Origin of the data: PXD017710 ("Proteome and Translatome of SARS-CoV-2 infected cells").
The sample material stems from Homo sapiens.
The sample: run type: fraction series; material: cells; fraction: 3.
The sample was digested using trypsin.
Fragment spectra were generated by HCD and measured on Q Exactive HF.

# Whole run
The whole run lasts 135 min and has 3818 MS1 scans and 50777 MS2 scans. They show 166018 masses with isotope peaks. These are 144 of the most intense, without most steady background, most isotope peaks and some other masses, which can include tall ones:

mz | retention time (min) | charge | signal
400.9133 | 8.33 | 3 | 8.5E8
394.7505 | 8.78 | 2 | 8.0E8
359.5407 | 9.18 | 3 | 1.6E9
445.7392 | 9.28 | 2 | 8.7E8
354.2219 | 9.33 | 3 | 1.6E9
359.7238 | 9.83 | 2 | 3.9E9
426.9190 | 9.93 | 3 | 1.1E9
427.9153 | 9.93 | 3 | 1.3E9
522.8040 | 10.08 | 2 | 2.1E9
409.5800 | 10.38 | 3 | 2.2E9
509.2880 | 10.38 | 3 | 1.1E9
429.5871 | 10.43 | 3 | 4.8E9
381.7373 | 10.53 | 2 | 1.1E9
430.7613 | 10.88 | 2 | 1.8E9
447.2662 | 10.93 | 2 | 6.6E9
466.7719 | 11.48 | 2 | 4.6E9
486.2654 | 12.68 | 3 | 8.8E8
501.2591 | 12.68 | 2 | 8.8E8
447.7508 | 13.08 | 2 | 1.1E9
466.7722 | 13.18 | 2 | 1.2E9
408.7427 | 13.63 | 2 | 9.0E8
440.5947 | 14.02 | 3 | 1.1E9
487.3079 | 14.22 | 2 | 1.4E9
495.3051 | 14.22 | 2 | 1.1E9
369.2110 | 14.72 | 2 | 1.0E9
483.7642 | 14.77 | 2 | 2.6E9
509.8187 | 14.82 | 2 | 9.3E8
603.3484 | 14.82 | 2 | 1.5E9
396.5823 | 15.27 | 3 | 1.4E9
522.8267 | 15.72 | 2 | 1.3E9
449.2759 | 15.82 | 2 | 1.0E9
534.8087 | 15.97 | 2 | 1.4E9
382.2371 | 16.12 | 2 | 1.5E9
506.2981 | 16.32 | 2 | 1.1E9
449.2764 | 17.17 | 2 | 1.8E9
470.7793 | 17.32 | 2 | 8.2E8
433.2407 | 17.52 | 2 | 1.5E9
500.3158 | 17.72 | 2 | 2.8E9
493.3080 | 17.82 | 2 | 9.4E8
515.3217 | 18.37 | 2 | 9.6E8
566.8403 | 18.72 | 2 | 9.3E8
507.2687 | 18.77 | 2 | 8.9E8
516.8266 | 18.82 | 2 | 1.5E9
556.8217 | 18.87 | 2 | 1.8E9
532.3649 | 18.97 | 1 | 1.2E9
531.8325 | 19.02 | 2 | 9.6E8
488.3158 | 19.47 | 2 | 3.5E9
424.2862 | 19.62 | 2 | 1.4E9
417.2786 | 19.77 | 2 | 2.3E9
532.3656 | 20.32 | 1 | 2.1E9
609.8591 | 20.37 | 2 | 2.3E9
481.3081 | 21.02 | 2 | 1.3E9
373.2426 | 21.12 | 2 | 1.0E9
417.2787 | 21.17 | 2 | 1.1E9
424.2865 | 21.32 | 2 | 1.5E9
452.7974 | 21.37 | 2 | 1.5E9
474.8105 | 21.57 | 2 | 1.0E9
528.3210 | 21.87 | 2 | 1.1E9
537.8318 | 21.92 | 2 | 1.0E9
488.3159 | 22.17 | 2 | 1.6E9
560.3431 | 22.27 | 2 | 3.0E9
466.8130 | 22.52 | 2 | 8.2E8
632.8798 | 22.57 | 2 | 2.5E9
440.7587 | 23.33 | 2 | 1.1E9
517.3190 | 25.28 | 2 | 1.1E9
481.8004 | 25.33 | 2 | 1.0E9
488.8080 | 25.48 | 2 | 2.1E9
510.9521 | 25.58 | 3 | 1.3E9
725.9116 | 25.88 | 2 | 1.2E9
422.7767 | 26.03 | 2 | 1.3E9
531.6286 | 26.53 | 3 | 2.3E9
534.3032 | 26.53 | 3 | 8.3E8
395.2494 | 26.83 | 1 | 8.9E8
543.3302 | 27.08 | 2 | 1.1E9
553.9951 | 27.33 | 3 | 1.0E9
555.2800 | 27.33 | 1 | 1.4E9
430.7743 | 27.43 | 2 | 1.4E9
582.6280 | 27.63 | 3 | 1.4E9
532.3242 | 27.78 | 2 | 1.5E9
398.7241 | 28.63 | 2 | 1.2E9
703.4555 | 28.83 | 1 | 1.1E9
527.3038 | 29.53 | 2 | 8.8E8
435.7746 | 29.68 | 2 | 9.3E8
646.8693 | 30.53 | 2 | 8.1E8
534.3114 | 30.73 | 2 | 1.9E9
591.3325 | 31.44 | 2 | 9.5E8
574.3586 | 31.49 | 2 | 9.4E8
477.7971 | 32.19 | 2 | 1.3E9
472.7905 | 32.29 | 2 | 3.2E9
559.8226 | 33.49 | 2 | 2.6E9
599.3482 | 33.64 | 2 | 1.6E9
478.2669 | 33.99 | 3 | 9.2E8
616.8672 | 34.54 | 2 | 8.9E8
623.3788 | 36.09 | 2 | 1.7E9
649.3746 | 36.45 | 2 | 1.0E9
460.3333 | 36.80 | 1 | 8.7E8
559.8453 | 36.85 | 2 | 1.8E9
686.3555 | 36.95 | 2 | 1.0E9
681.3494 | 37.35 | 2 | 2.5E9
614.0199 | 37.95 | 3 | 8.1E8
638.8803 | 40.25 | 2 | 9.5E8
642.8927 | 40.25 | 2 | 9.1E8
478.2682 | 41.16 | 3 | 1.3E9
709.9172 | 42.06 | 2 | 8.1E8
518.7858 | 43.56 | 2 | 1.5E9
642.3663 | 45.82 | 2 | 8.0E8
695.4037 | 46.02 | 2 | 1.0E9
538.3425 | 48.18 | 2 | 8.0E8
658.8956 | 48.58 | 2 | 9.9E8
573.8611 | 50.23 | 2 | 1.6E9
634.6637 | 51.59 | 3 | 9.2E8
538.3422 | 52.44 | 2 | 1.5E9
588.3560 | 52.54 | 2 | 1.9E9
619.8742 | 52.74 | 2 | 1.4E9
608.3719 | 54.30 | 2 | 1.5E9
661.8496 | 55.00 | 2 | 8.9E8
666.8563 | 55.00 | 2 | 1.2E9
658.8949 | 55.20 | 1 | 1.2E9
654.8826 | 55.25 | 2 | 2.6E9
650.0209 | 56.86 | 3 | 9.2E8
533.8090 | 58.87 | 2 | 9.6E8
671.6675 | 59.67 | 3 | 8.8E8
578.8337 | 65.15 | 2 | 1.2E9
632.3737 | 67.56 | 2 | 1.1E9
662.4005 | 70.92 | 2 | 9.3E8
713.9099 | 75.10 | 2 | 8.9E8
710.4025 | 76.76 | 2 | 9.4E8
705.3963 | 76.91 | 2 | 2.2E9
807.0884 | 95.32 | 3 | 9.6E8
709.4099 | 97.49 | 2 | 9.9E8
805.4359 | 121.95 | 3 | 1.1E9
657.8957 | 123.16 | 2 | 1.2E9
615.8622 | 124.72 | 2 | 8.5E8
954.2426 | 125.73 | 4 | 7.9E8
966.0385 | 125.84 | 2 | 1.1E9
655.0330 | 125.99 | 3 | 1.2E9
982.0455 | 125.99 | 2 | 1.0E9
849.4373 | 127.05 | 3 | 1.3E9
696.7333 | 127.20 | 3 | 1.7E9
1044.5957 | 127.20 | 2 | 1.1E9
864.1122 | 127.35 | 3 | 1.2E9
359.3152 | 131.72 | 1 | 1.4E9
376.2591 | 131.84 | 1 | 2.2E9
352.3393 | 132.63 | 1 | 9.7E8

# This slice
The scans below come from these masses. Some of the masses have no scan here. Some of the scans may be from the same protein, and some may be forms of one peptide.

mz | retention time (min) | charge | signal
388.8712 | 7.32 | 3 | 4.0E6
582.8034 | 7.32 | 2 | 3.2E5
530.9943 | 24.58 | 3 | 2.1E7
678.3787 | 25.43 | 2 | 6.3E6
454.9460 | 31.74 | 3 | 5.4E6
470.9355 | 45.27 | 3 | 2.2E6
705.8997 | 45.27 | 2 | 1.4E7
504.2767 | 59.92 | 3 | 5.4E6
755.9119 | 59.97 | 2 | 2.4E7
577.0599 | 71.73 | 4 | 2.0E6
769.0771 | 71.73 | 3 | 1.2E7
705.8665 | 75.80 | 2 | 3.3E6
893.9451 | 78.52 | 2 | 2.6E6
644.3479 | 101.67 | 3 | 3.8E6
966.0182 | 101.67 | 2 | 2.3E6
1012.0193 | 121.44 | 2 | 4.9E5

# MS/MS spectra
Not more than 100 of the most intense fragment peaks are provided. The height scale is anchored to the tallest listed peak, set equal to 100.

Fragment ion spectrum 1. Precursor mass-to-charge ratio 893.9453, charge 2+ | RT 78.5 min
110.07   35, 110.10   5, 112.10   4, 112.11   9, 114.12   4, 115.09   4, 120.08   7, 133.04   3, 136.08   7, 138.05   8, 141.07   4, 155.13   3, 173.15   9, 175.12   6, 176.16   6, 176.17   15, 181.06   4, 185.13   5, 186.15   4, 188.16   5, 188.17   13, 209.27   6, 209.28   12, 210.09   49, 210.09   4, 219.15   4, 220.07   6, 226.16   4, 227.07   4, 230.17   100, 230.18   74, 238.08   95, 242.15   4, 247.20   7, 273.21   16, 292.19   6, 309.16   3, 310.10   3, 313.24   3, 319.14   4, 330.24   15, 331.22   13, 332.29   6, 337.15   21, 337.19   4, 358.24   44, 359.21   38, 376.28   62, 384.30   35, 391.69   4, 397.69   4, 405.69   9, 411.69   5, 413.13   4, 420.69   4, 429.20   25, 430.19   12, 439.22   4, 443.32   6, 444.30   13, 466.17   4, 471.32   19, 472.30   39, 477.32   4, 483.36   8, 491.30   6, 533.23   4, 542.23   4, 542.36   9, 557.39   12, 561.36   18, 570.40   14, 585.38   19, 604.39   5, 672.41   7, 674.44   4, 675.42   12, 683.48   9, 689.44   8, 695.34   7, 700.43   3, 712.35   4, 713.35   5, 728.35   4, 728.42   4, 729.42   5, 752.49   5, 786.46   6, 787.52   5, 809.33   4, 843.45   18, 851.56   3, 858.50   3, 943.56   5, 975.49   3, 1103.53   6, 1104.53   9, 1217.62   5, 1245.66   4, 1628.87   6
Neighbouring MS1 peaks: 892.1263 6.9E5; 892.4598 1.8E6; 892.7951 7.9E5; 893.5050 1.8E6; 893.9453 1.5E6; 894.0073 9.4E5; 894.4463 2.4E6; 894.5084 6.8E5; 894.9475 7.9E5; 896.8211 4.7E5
Leading candidate: not identified

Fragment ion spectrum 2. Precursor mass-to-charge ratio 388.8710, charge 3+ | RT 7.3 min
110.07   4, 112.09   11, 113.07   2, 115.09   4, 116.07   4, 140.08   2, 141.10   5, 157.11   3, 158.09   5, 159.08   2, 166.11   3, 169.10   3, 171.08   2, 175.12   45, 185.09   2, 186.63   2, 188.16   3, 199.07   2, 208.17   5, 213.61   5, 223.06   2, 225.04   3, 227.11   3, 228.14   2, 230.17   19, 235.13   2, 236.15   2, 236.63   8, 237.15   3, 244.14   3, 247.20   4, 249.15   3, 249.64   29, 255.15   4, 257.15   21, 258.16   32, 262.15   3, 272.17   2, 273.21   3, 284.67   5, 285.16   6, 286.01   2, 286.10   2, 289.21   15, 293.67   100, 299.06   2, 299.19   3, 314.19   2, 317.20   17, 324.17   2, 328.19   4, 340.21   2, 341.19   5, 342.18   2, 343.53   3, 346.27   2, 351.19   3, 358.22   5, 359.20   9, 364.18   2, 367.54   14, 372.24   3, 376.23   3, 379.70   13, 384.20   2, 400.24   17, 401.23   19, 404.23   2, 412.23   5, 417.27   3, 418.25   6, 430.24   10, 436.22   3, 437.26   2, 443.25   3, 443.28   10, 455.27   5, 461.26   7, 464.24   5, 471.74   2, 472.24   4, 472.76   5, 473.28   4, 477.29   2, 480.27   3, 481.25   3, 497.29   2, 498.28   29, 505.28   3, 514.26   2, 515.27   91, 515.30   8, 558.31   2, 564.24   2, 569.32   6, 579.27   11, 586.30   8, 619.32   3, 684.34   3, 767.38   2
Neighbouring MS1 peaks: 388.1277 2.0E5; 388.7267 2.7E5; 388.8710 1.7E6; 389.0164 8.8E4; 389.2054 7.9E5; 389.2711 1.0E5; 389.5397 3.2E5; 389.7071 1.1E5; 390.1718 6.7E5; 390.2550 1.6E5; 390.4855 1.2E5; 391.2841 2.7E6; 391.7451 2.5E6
Leading candidate: [TMT6plex]-SM[Oxidation]DAPSRR (0.99)
Source protein: U2 snRNP-associated SURP motif-containing protein (U2SURP, O15042)
Labelled peaks: 175.12 y1 +R, 166.11 y2^2 +R, 418.25 y3 +S, 515.30 y4 +P, 258.16 y4^2, 293.67 y5^2 +A, 351.19 y6^2 +D, 317.20 b1 +[TMT6plex]-S, 464.24 b2 +M[Oxidation], 579.27 b3 +D, 157.11 y1-H2O, 158.09 y1-NH3, 314.19 y2-NH3, 400.24 y3-H2O, 401.23 y3-NH3, 497.29 y4-H2O, 498.28 y4-NH3, 249.15 y4-H2O^2, 249.64 y4-NH3^2, 569.32 y5-NH3, 284.67 y5-H2O^2, 285.16 y5-NH3^2, 684.34 y6-NH3, 515.27 b3-CH4SO, 586.30 b4-CH4SO, 289.21 a1, 367.54 p-CH4SO^3, 141.10 AP-CO internal, 169.10 AP internal, 185.09 PS internal, 244.14 SR internal, 341.19 PSR internal, 412.23 APSR internal, 112.09 R-NH3 immonium, 230.17 cleaved tag

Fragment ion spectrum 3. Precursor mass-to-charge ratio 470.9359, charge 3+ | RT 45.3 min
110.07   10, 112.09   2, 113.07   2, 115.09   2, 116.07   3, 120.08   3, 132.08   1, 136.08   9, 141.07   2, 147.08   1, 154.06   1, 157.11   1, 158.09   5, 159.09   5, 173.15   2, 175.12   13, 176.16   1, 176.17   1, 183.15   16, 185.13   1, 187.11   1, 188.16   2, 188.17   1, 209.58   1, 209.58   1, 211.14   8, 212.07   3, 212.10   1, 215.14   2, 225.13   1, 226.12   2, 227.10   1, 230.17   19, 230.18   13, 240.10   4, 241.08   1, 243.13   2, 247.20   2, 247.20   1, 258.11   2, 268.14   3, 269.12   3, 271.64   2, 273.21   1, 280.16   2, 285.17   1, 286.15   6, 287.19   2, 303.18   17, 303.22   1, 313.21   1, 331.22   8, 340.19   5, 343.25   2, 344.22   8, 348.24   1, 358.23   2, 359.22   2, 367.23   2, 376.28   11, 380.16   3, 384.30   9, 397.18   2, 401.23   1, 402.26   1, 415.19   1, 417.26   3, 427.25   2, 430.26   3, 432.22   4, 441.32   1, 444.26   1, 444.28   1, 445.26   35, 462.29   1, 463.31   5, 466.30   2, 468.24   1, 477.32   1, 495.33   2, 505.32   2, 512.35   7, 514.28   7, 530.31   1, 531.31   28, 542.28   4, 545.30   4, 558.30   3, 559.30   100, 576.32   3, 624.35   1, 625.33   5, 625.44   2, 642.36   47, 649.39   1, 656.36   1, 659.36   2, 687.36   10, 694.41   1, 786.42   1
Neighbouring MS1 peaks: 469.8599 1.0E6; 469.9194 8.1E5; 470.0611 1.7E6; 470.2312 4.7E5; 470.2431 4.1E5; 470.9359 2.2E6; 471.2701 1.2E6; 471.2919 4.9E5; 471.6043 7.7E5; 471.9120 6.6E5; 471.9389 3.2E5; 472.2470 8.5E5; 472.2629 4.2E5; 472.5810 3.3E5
Leading candidate: [TMT6plex]-TNNPLPLEQR (0.99)
Source protein: Exportin-7 (XPO7, Q9UIA9)
Labelled peaks: 175.12 y1 +R, 303.18 y2 +Q, 432.22 y3 +E, 545.30 y4 +L, 642.36 y5 +P, 331.22 b1 +[TMT6plex]-T, 445.26 b2 +N, 559.30 b3 +N, 656.36 b4 +P, 157.11 y1-H2O, 158.09 y1-NH3, 285.17 y2-H2O, 286.15 y2-NH3, 415.19 y3-NH3, 624.35 y5-H2O, 625.33 y5-NH3, 427.25 b2-H2O, 542.28 b3-NH3, 303.22 a1, 417.26 a2, 531.31 a3, 183.15 PL-CO internal, 211.14 PL internal, 212.10 NP internal, 215.14 LE-CO internal, 240.10 EQ-H2O internal, 243.13 LE internal, 258.11 EQ internal, 340.19 PLE internal, 468.24 PLEQ internal, 112.09 R-NH3 immonium, 230.17 cleaved tag

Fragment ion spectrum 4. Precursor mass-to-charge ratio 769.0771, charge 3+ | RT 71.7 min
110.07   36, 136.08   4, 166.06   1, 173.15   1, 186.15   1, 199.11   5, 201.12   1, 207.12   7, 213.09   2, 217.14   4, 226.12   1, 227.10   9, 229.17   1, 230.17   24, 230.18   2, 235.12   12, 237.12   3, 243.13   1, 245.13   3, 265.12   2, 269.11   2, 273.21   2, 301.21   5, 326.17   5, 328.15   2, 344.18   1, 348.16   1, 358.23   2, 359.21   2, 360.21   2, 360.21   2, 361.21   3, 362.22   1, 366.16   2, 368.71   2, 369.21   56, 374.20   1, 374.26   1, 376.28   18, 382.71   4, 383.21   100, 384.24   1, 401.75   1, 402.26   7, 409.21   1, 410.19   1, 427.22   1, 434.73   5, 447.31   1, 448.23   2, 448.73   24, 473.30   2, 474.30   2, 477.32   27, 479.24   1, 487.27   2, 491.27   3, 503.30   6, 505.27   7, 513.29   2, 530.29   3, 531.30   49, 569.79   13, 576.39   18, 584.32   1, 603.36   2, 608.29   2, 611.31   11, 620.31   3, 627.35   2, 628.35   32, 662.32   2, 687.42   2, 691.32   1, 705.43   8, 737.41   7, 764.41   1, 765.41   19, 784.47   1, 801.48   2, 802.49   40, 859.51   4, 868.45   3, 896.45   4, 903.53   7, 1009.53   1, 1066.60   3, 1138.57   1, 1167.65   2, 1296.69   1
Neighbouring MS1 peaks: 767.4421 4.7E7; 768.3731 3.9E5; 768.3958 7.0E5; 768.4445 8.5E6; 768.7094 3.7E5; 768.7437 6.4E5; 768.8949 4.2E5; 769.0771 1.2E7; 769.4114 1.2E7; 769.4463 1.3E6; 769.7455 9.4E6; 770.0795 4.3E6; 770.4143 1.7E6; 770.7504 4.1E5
Leading candidate: [TMT6plex]-ATEPHMLETYTPEVTK[TMT6plex] (0.99)
Source protein: Exportin-7 (XPO7, Q9UIA9)
Labelled peaks: 376.28 y1 +K[TMT6plex], 477.32 y2 +T, 576.39 y3 +V, 705.43 y4 +E, 802.49 y5 +P, 401.75 y5^2, 903.53 y6 +T, 1066.60 y7 +Y, 1167.65 y8 +T, 584.32 y8^2, 1296.69 y9 +E, 301.21 b1 +[TMT6plex]-A, 402.26 b2 +T, 531.30 b3 +E, 628.35 b4 +P, 765.41 b5 +H, 383.21 b5^2, 896.45 b6 +M, 448.73 b6^2, 1009.53 b7 +L, 505.27 b7^2, 1138.57 b8 +E, 569.79 b8^2, 620.31 b9^2 +T, 687.42 y4-H2O, 784.47 y5-H2O, 384.24 b2-H2O, 513.29 b3-H2O, 374.20 b5-H2O^2, 611.31 b9-H2O^2, 273.21 a1, 374.26 a2, 503.30 a3, 737.41 a5, 868.45 a6, 199.11 TP internal, 201.12 VT internal, 207.12 PH-CO internal, 217.14 ML-CO internal, 227.10 EP internal, 235.12 PH internal, 237.12 TY-CO internal, 243.13 LE internal, 245.13 ML internal, 265.12 TY internal, 269.11 HM internal, 326.17 PEV internal, 328.15 TEP internal, 344.18 LET internal, 366.16 PHM internal, 427.22 TPEV internal, 479.24 PHML internal, 608.29 PHMLE internal, 110.07 H immonium, 136.08 Y immonium, 230.17 cleaved tag

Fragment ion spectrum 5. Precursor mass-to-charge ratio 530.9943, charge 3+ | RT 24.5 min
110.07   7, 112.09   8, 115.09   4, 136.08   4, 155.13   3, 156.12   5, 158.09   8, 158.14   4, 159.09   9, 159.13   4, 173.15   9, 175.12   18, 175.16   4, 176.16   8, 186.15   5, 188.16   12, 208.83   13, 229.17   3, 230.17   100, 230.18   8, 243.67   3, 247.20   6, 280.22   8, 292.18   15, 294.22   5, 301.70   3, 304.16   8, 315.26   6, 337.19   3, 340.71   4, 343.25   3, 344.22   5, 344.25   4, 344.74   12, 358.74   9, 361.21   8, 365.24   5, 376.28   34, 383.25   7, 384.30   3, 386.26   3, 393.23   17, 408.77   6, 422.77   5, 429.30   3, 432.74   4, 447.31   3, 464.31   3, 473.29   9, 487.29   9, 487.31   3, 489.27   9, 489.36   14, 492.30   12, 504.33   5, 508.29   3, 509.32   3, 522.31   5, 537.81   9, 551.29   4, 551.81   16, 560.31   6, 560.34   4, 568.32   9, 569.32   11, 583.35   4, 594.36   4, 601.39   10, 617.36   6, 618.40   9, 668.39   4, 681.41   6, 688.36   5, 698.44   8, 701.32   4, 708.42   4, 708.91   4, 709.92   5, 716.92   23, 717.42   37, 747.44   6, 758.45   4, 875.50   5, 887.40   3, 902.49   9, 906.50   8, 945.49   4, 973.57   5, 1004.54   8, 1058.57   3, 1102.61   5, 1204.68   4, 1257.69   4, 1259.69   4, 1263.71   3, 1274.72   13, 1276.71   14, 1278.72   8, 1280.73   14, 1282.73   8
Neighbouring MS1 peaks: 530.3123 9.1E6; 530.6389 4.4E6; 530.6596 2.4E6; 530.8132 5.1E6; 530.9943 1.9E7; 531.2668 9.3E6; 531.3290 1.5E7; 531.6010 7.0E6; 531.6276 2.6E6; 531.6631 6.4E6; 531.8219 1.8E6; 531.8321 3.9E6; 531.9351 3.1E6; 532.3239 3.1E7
Leading candidate: [TMT6plex]-K[TMT6plex]EQEELK[TMT6plex] (0.99)
Source protein: U2 snRNP-associated SURP motif-containing protein (U2SURP, O15042)
Labelled peaks: 376.28 y1 +K[TMT6plex], 489.36 y2 +L, 618.40 y3 +E, 747.44 y4 +E, 875.50 y5 +Q, 1004.54 y6 +E, 294.22 b1^2 +[TMT6plex]-K[TMT6plex], 358.74 b2^2 +E, 422.77 b3^2 +Q, 973.57 b4 +E, 487.29 b4^2, 1102.61 b5 +E, 551.81 b5^2, 230.17 cleaved tag

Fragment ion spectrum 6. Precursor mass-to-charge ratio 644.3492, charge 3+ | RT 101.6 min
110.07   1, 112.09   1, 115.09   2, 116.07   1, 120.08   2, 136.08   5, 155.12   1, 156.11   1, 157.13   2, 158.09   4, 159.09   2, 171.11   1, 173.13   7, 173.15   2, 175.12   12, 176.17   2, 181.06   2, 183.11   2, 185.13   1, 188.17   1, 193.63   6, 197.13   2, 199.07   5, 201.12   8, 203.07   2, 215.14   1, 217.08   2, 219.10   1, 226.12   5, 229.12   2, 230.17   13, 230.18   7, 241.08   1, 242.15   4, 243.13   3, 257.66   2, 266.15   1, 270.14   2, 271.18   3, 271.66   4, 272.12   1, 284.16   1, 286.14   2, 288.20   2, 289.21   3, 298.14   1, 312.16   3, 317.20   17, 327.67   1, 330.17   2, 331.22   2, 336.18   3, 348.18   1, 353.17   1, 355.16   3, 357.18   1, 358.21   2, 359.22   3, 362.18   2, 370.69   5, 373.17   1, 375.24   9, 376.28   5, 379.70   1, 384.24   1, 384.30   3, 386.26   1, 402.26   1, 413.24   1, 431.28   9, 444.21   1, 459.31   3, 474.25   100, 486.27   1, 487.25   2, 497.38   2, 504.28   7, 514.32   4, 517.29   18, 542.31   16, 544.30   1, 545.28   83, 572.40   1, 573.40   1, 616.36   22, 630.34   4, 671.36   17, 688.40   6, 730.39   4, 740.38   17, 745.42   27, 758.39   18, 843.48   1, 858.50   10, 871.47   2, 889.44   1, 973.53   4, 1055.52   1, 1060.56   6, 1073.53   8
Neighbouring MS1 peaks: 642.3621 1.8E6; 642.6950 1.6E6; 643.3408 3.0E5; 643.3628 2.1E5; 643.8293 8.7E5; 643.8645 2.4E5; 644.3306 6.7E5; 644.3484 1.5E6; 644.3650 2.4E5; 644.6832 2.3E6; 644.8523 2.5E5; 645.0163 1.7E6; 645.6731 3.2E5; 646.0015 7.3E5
Leading candidate: [TMT6plex]-SPQESLSDLGAIESLR (0.99)
Source protein: Syndetin (VPS50, Q96JG6)
Labelled peaks: 175.12 y1 +R, 288.20 y2 +L, 375.24 y3 +S, 504.28 y4 +E, 688.40 y6 +AI, 745.42 y7 +G, 858.50 y8 +L, 973.53 y9 +D, 1060.56 y10 +S, 317.20 b1 +[TMT6plex]-S, 542.31 b3 +PQ, 671.36 b4 +E, 758.39 b5 +S, 871.47 b6 +L, 1073.53 b8 +SD, 158.09 y1-NH3, 271.18 y2-NH3, 358.21 y3-NH3, 486.27 y4-H2O, 487.25 y4-NH3, 740.38 b5-H2O, 1055.52 b8-H2O, 289.21 a1, 386.26 a2, 514.32 a3, 730.39 a5, 843.48 a6, 242.15 LGA internal, 286.14 DLG internal, 312.16 ESL-H2O internal, 330.17 ESL internal, 355.16 PQE internal, 357.18 DLGA internal, 373.17 SDLG internal, 112.09 R-NH3 immonium, 230.17 cleaved tag

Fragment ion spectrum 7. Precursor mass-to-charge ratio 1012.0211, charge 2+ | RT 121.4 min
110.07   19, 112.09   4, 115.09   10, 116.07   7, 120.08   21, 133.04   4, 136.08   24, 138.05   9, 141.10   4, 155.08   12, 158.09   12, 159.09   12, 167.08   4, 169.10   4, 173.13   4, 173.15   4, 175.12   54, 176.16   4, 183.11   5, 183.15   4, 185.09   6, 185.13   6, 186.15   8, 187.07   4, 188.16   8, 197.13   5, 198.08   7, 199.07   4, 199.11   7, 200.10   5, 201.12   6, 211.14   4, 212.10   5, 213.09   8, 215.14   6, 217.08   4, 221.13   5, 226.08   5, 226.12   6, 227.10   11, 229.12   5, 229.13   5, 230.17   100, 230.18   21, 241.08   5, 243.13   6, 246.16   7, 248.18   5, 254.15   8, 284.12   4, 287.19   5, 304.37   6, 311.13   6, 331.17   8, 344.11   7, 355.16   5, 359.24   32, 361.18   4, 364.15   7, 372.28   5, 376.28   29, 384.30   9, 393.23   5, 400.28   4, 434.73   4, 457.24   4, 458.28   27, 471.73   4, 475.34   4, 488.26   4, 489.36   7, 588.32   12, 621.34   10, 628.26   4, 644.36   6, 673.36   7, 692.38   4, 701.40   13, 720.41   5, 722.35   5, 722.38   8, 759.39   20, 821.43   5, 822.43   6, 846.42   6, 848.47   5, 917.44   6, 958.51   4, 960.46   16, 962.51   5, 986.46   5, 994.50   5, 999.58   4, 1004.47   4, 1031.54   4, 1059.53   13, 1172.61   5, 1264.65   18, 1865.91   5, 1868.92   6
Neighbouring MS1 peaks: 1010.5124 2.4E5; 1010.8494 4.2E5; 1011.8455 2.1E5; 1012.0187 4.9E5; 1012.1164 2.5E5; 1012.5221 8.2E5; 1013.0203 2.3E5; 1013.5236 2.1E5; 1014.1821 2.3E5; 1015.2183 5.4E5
Leading candidate: [TMT6plex]-K[Succinyl]WDSNVIETFDIAR (0.90)
Source protein: START domain-containing protein 10 (STARD10, Q9Y365)
Labelled peaks: 175.12 y1 +R, 246.16 y2 +A, 359.24 y3 +I, 722.38 y6 +TFD, 1264.65 y11, 458.28 b1 +[TMT6plex]-K[Succinyl], 644.36 b2 +W, 759.39 b3 +D, 846.42 b4 +S, 960.46 b5 +N, 1059.53 b6 +V, 1172.61 b7 +I, 158.09 y1-NH3, 229.13 y2-NH3, 457.24 y4-NH3, 1031.54 a6, 364.15 TFD internal, 112.09 R-NH3 immonium, 120.08 F immonium, 159.09 W immonium, 230.17 cleaved tag

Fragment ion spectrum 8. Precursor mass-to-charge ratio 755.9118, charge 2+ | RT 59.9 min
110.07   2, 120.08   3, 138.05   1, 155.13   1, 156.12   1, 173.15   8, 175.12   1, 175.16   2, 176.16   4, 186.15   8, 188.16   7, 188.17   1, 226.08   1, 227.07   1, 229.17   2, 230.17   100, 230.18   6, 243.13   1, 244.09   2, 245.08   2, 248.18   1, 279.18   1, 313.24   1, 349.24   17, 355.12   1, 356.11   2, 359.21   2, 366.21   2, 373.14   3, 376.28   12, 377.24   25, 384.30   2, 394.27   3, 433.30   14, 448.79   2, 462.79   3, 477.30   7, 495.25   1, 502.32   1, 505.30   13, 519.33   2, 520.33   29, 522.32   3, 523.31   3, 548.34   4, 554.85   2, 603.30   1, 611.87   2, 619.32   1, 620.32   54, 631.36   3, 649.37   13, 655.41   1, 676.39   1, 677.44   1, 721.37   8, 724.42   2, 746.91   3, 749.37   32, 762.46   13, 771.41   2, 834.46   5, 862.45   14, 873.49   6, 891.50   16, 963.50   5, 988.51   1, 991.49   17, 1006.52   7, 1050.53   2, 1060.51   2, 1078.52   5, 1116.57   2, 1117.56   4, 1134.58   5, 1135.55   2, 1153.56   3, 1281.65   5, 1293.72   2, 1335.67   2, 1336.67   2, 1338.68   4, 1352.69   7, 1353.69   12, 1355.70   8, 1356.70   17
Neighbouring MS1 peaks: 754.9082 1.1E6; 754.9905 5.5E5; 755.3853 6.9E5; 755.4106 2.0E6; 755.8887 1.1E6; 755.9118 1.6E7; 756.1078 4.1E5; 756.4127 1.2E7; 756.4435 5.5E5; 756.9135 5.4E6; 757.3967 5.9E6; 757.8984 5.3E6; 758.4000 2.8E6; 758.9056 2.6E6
Leading candidate: [TMT6plex]-FQDELESGK[TMT6plex] (0.99)
Source protein: U2 snRNP-associated SURP motif-containing protein (U2SURP, O15042)
Labelled peaks: 376.28 y1 +K[TMT6plex], 433.30 y2 +G, 520.33 y3 +S, 649.37 y4 +E, 762.46 y5 +L, 891.50 y6 +E, 1006.52 y7 +D, 1134.58 y8 +Q, 377.24 b1 +[TMT6plex]-F, 505.30 b2 +Q, 620.32 b3 +D, 749.37 b4 +E, 862.45 b5 +L, 991.49 b6 +E, 1078.52 b7 +S, 1135.55 b8 +G, 502.32 y3-H2O, 631.36 y4-H2O, 873.49 y6-H2O, 988.51 y7-H2O, 495.25 y7-NH3^2, 1116.57 y8-H2O, 603.30 b3-NH3, 1060.51 b7-H2O, 349.24 a1, 477.30 a2, 721.37 a4, 834.46 a5, 963.50 a6, 1050.53 a7, 746.91 p-H2O^2, 227.07 DE-H2O internal, 243.13 EL internal, 244.09 QD internal, 245.08 DE internal, 355.12 QDE-H2O internal, 373.14 QDE internal, 120.08 F immonium, 230.17 cleaved tag

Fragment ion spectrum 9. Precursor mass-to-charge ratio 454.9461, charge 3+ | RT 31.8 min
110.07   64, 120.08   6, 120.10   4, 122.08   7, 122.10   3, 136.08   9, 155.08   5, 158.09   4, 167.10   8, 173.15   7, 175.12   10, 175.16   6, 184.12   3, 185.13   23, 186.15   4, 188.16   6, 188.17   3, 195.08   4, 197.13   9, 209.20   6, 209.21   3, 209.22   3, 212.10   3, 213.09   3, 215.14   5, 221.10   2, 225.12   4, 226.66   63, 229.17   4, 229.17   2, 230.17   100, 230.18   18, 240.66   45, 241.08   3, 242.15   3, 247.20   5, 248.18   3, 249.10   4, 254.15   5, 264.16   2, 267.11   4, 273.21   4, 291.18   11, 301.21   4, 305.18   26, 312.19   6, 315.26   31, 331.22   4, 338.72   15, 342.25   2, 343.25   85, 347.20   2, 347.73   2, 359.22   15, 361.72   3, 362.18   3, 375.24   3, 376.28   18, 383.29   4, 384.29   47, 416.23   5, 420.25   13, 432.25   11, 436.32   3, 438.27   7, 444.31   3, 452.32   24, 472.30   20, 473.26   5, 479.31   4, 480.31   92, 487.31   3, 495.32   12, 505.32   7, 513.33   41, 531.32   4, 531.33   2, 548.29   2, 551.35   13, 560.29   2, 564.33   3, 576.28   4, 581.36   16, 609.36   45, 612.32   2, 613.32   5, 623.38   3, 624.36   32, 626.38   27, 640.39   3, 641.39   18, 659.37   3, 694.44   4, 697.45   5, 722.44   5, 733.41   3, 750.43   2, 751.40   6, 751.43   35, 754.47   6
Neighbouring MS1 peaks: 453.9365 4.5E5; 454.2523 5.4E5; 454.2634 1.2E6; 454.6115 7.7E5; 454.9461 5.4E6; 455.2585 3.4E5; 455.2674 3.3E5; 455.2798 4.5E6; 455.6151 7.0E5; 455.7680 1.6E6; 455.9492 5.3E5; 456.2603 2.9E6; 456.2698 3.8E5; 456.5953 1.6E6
Leading candidate: [TMT6plex]-IHELQHK[TMT6plex] (0.35) or [TMT6plex]-IHLEQHK[TMT6plex] (0.10) or anything else (0.55)
These differ by one swap of neighbours.
Labelled peaks (first sequence): 376.28 y1 +K[TMT6plex], 513.33 y2 +H, 641.39 y3 +Q, 754.47 y4 +L, 343.25 b1 +[TMT6plex]-I, 480.31 b2 +H, 240.66 b2^2, 609.36 b3 +E, 305.18 b3^2, 722.44 b4 +L, 361.72 b4^2, 495.32 y2-H2O, 623.38 y3-H2O, 624.36 y3-NH3, 315.26 a1, 452.32 a2, 581.36 a3, 694.44 a4, 242.15 LQ internal, 249.10 HE-H2O internal, 267.11 HE internal, 110.07 H immonium, 230.17 cleaved tag

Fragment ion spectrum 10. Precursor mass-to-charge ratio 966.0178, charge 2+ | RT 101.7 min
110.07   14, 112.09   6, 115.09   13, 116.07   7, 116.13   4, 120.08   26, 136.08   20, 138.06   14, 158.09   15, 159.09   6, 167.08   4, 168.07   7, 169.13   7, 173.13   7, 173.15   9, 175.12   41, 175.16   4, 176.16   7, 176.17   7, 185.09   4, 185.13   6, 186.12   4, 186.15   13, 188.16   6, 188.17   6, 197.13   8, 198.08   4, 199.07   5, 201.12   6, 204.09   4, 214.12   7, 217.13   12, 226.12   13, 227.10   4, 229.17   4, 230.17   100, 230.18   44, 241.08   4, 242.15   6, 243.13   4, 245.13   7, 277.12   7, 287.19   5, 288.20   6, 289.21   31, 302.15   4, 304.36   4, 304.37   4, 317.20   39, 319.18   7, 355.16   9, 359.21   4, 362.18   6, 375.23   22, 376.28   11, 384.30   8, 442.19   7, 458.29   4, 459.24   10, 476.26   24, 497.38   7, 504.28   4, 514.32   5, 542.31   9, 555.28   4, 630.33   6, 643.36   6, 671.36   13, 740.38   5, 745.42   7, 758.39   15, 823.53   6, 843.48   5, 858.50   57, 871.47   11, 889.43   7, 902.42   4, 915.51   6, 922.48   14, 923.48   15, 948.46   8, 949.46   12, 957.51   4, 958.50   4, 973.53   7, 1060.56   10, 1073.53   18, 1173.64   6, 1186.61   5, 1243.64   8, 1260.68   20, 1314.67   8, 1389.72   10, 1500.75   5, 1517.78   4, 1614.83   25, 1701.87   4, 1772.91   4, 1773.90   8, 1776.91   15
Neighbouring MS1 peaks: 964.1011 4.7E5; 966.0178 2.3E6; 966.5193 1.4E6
Same neutral mass as scan 6, in a different charge state and at about the same time. Shared peaks include that scan's y1, y2, y3, y4, y7, y8, y9 and y10.
Leading candidate: [TMT6plex]-SPQESLSDLGAIESLR (0.99)
Source protein: Syndetin (VPS50, Q96JG6)
Labelled peaks: 175.12 y1 +R, 288.20 y2 +L, 375.23 y3 +S, 504.28 y4 +E, 745.42 y7 +GAI, 858.50 y8 +L, 973.53 y9 +D, 1060.56 y10 +S, 1173.64 y11 +L, 1260.68 y12 +S, 1389.72 y13 +E, 1517.78 y14 +Q, 1614.83 y15 +P, 317.20 b1 +[TMT6plex]-S, 542.31 b3 +PQ, 671.36 b4 +E, 758.39 b5 +S, 871.47 b6 +L, 958.50 b7 +S, 1073.53 b8 +D, 1186.61 b9 +L, 1243.64 b10 +G, 1314.67 b11 +A, 158.09 y1-NH3, 1500.75 y14-NH3, 740.38 b5-H2O, 289.21 a1, 514.32 a3, 643.36 a4, 843.48 a6, 957.51 p-NH3^2, 242.15 LGA internal, 355.16 PQE internal, 442.19 PQES internal, 555.28 PQESL internal, 112.09 R-NH3 immonium, 230.17 cleaved tag

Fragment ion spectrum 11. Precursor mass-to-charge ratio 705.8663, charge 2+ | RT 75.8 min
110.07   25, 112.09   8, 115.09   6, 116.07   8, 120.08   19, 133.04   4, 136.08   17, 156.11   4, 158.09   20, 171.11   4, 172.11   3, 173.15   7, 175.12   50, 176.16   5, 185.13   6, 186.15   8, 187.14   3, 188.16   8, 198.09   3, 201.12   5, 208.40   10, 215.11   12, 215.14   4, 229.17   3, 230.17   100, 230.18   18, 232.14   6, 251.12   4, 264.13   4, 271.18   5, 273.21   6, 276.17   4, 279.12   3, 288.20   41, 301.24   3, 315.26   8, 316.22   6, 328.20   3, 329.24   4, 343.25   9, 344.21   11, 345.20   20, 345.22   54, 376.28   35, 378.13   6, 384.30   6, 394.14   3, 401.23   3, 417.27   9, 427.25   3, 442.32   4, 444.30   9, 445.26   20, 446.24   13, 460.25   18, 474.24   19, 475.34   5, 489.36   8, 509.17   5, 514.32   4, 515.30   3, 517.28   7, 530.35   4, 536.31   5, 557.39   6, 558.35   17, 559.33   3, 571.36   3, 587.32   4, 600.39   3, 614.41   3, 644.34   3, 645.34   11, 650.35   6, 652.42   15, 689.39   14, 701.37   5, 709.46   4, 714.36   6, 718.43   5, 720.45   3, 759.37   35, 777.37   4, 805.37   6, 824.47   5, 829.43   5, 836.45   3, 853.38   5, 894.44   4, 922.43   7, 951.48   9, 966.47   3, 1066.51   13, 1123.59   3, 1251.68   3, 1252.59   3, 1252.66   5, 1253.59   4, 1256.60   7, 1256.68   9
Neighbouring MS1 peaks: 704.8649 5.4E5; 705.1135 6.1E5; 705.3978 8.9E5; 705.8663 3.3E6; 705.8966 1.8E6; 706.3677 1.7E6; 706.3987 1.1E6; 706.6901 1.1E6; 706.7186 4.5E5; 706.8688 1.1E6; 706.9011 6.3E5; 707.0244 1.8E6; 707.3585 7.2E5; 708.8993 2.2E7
Leading candidate: [TMT6plex]-NTIMFDDIGR (0.99)
Source protein: Ubiquitin-like domain-containing CTD phosphatase 1 (UBLCP1, Q8WVY7)
Labelled peaks: 175.12 y1 +R, 232.14 y2 +G, 345.22 y3 +I, 460.25 y4 +D, 853.38 y7 +MFD, 966.47 y8 +I, 344.21 b1 +[TMT6plex]-N, 445.26 b2 +T, 558.35 b3 +I, 689.39 b4 +M, 836.45 b5 +F, 951.48 b6 +D, 1066.51 b7 +D, 158.09 y1-NH3, 215.11 y2-NH3, 328.20 y3-NH3, 427.25 b2-H2O, 316.22 a1, 417.27 a2, 530.35 a3, 378.13 FDD internal, 394.14 MFD internal, 509.17 MFDD internal, 112.09 R-NH3 immonium, 120.08 F immonium, 230.17 cleaved tag

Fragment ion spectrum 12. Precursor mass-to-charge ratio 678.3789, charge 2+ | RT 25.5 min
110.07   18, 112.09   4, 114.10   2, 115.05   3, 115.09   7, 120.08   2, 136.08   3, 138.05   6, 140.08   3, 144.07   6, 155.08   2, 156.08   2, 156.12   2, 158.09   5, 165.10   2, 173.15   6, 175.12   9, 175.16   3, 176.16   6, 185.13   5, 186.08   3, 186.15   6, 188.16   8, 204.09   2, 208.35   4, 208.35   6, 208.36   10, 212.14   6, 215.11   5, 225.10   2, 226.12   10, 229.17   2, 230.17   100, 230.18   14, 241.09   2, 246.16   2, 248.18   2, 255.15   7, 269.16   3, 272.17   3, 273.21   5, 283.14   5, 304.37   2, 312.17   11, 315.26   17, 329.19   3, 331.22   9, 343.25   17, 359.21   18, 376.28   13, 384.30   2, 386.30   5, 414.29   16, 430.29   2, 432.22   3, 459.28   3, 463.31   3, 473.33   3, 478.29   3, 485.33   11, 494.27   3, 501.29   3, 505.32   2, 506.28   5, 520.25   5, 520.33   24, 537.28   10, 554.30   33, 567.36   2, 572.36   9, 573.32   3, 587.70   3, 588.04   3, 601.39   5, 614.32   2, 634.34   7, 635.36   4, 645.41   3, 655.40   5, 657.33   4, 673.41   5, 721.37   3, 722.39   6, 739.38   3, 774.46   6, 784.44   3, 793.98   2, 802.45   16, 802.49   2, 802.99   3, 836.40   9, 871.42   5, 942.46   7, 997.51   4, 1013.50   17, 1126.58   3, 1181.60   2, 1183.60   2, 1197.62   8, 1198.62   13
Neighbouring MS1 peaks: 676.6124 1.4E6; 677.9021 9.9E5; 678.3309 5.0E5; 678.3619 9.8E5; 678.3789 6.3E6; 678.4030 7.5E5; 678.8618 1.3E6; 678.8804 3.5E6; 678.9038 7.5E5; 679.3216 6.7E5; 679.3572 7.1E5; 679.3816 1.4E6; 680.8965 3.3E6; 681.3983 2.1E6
Leading candidate: [TMT6plex]-LAASTEPQGPR (0.99)
Source protein: START domain-containing protein 10 (STARD10, Q9Y365)
Labelled peaks: 175.12 y1 +R, 272.17 y2 +P, 329.19 y3 +G, 554.30 y5 +PQ, 871.42 y8 +STE, 942.46 y9 +A, 1013.50 y10 +A, 343.25 b1 +[TMT6plex]-L, 414.29 b2 +A, 485.33 b3 +A, 572.36 b4 +S, 673.41 b5 +T, 802.45 b6 +E, 158.09 y1-NH3, 255.15 y2-NH3, 312.17 y3-NH3, 537.28 y5-NH3, 655.40 b5-H2O, 784.44 b6-H2O, 315.26 a1, 386.30 a2, 645.41 a5, 774.46 a6, 283.14 PQG internal, 112.09 R-NH3 immonium, 230.17 cleaved tag

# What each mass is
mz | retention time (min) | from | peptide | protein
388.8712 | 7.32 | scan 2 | [TMT6plex]-SM[Oxidation]DAPSRR | U2SURP
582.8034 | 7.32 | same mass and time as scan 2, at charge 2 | [TMT6plex]-SM[Oxidation]DAPSRR | U2SURP
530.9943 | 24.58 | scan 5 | [TMT6plex]-K[TMT6plex]EQEELK[TMT6plex] | U2SURP
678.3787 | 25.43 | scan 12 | [TMT6plex]-LAASTEPQGPR | STARD10
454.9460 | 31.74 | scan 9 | [TMT6plex]-IHELQHK[TMT6plex] (only a guess) | -
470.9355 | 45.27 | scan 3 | [TMT6plex]-TNNPLPLEQR | XPO7
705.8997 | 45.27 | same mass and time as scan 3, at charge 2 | [TMT6plex]-TNNPLPLEQR | XPO7
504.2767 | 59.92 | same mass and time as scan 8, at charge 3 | [TMT6plex]-FQDELESGK[TMT6plex] | U2SURP
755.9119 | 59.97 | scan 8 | [TMT6plex]-FQDELESGK[TMT6plex] | U2SURP
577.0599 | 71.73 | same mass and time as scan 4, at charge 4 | [TMT6plex]-ATEPHMLETYTPEVTK[TMT6plex] | XPO7
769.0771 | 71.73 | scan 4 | [TMT6plex]-ATEPHMLETYTPEVTK[TMT6plex] | XPO7
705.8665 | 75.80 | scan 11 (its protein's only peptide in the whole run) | [TMT6plex]-NTIMFDDIGR | UBLCP1 (rests on one peptide)
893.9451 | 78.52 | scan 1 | not assigned | -
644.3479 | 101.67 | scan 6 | [TMT6plex]-SPQESLSDLGAIESLR | VPS50
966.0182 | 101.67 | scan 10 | [TMT6plex]-SPQESLSDLGAIESLR | VPS50
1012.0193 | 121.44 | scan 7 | [TMT6plex]-K[Succinyl]WDSNVIETFDIAR | STARD10

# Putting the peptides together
- Scans 2, 5 and 8: 3 peptides of U2 snRNP-associated SURP motif-containing protein (U2SURP, O15042). These scans cover residues 99-105, 244-251 and 854-862 of its 1029 residues.
- Scans 3 and 4: 2 peptides of Exportin-7 (XPO7, Q9UIA9). These scans cover residues 74-83 and 396-411 of its 1087 residues.
- Scans 7 and 12: 2 peptides of START domain-containing protein 10 (STARD10, Q9Y365). These scans cover residues 4-14 and 94-107 of its 291 residues.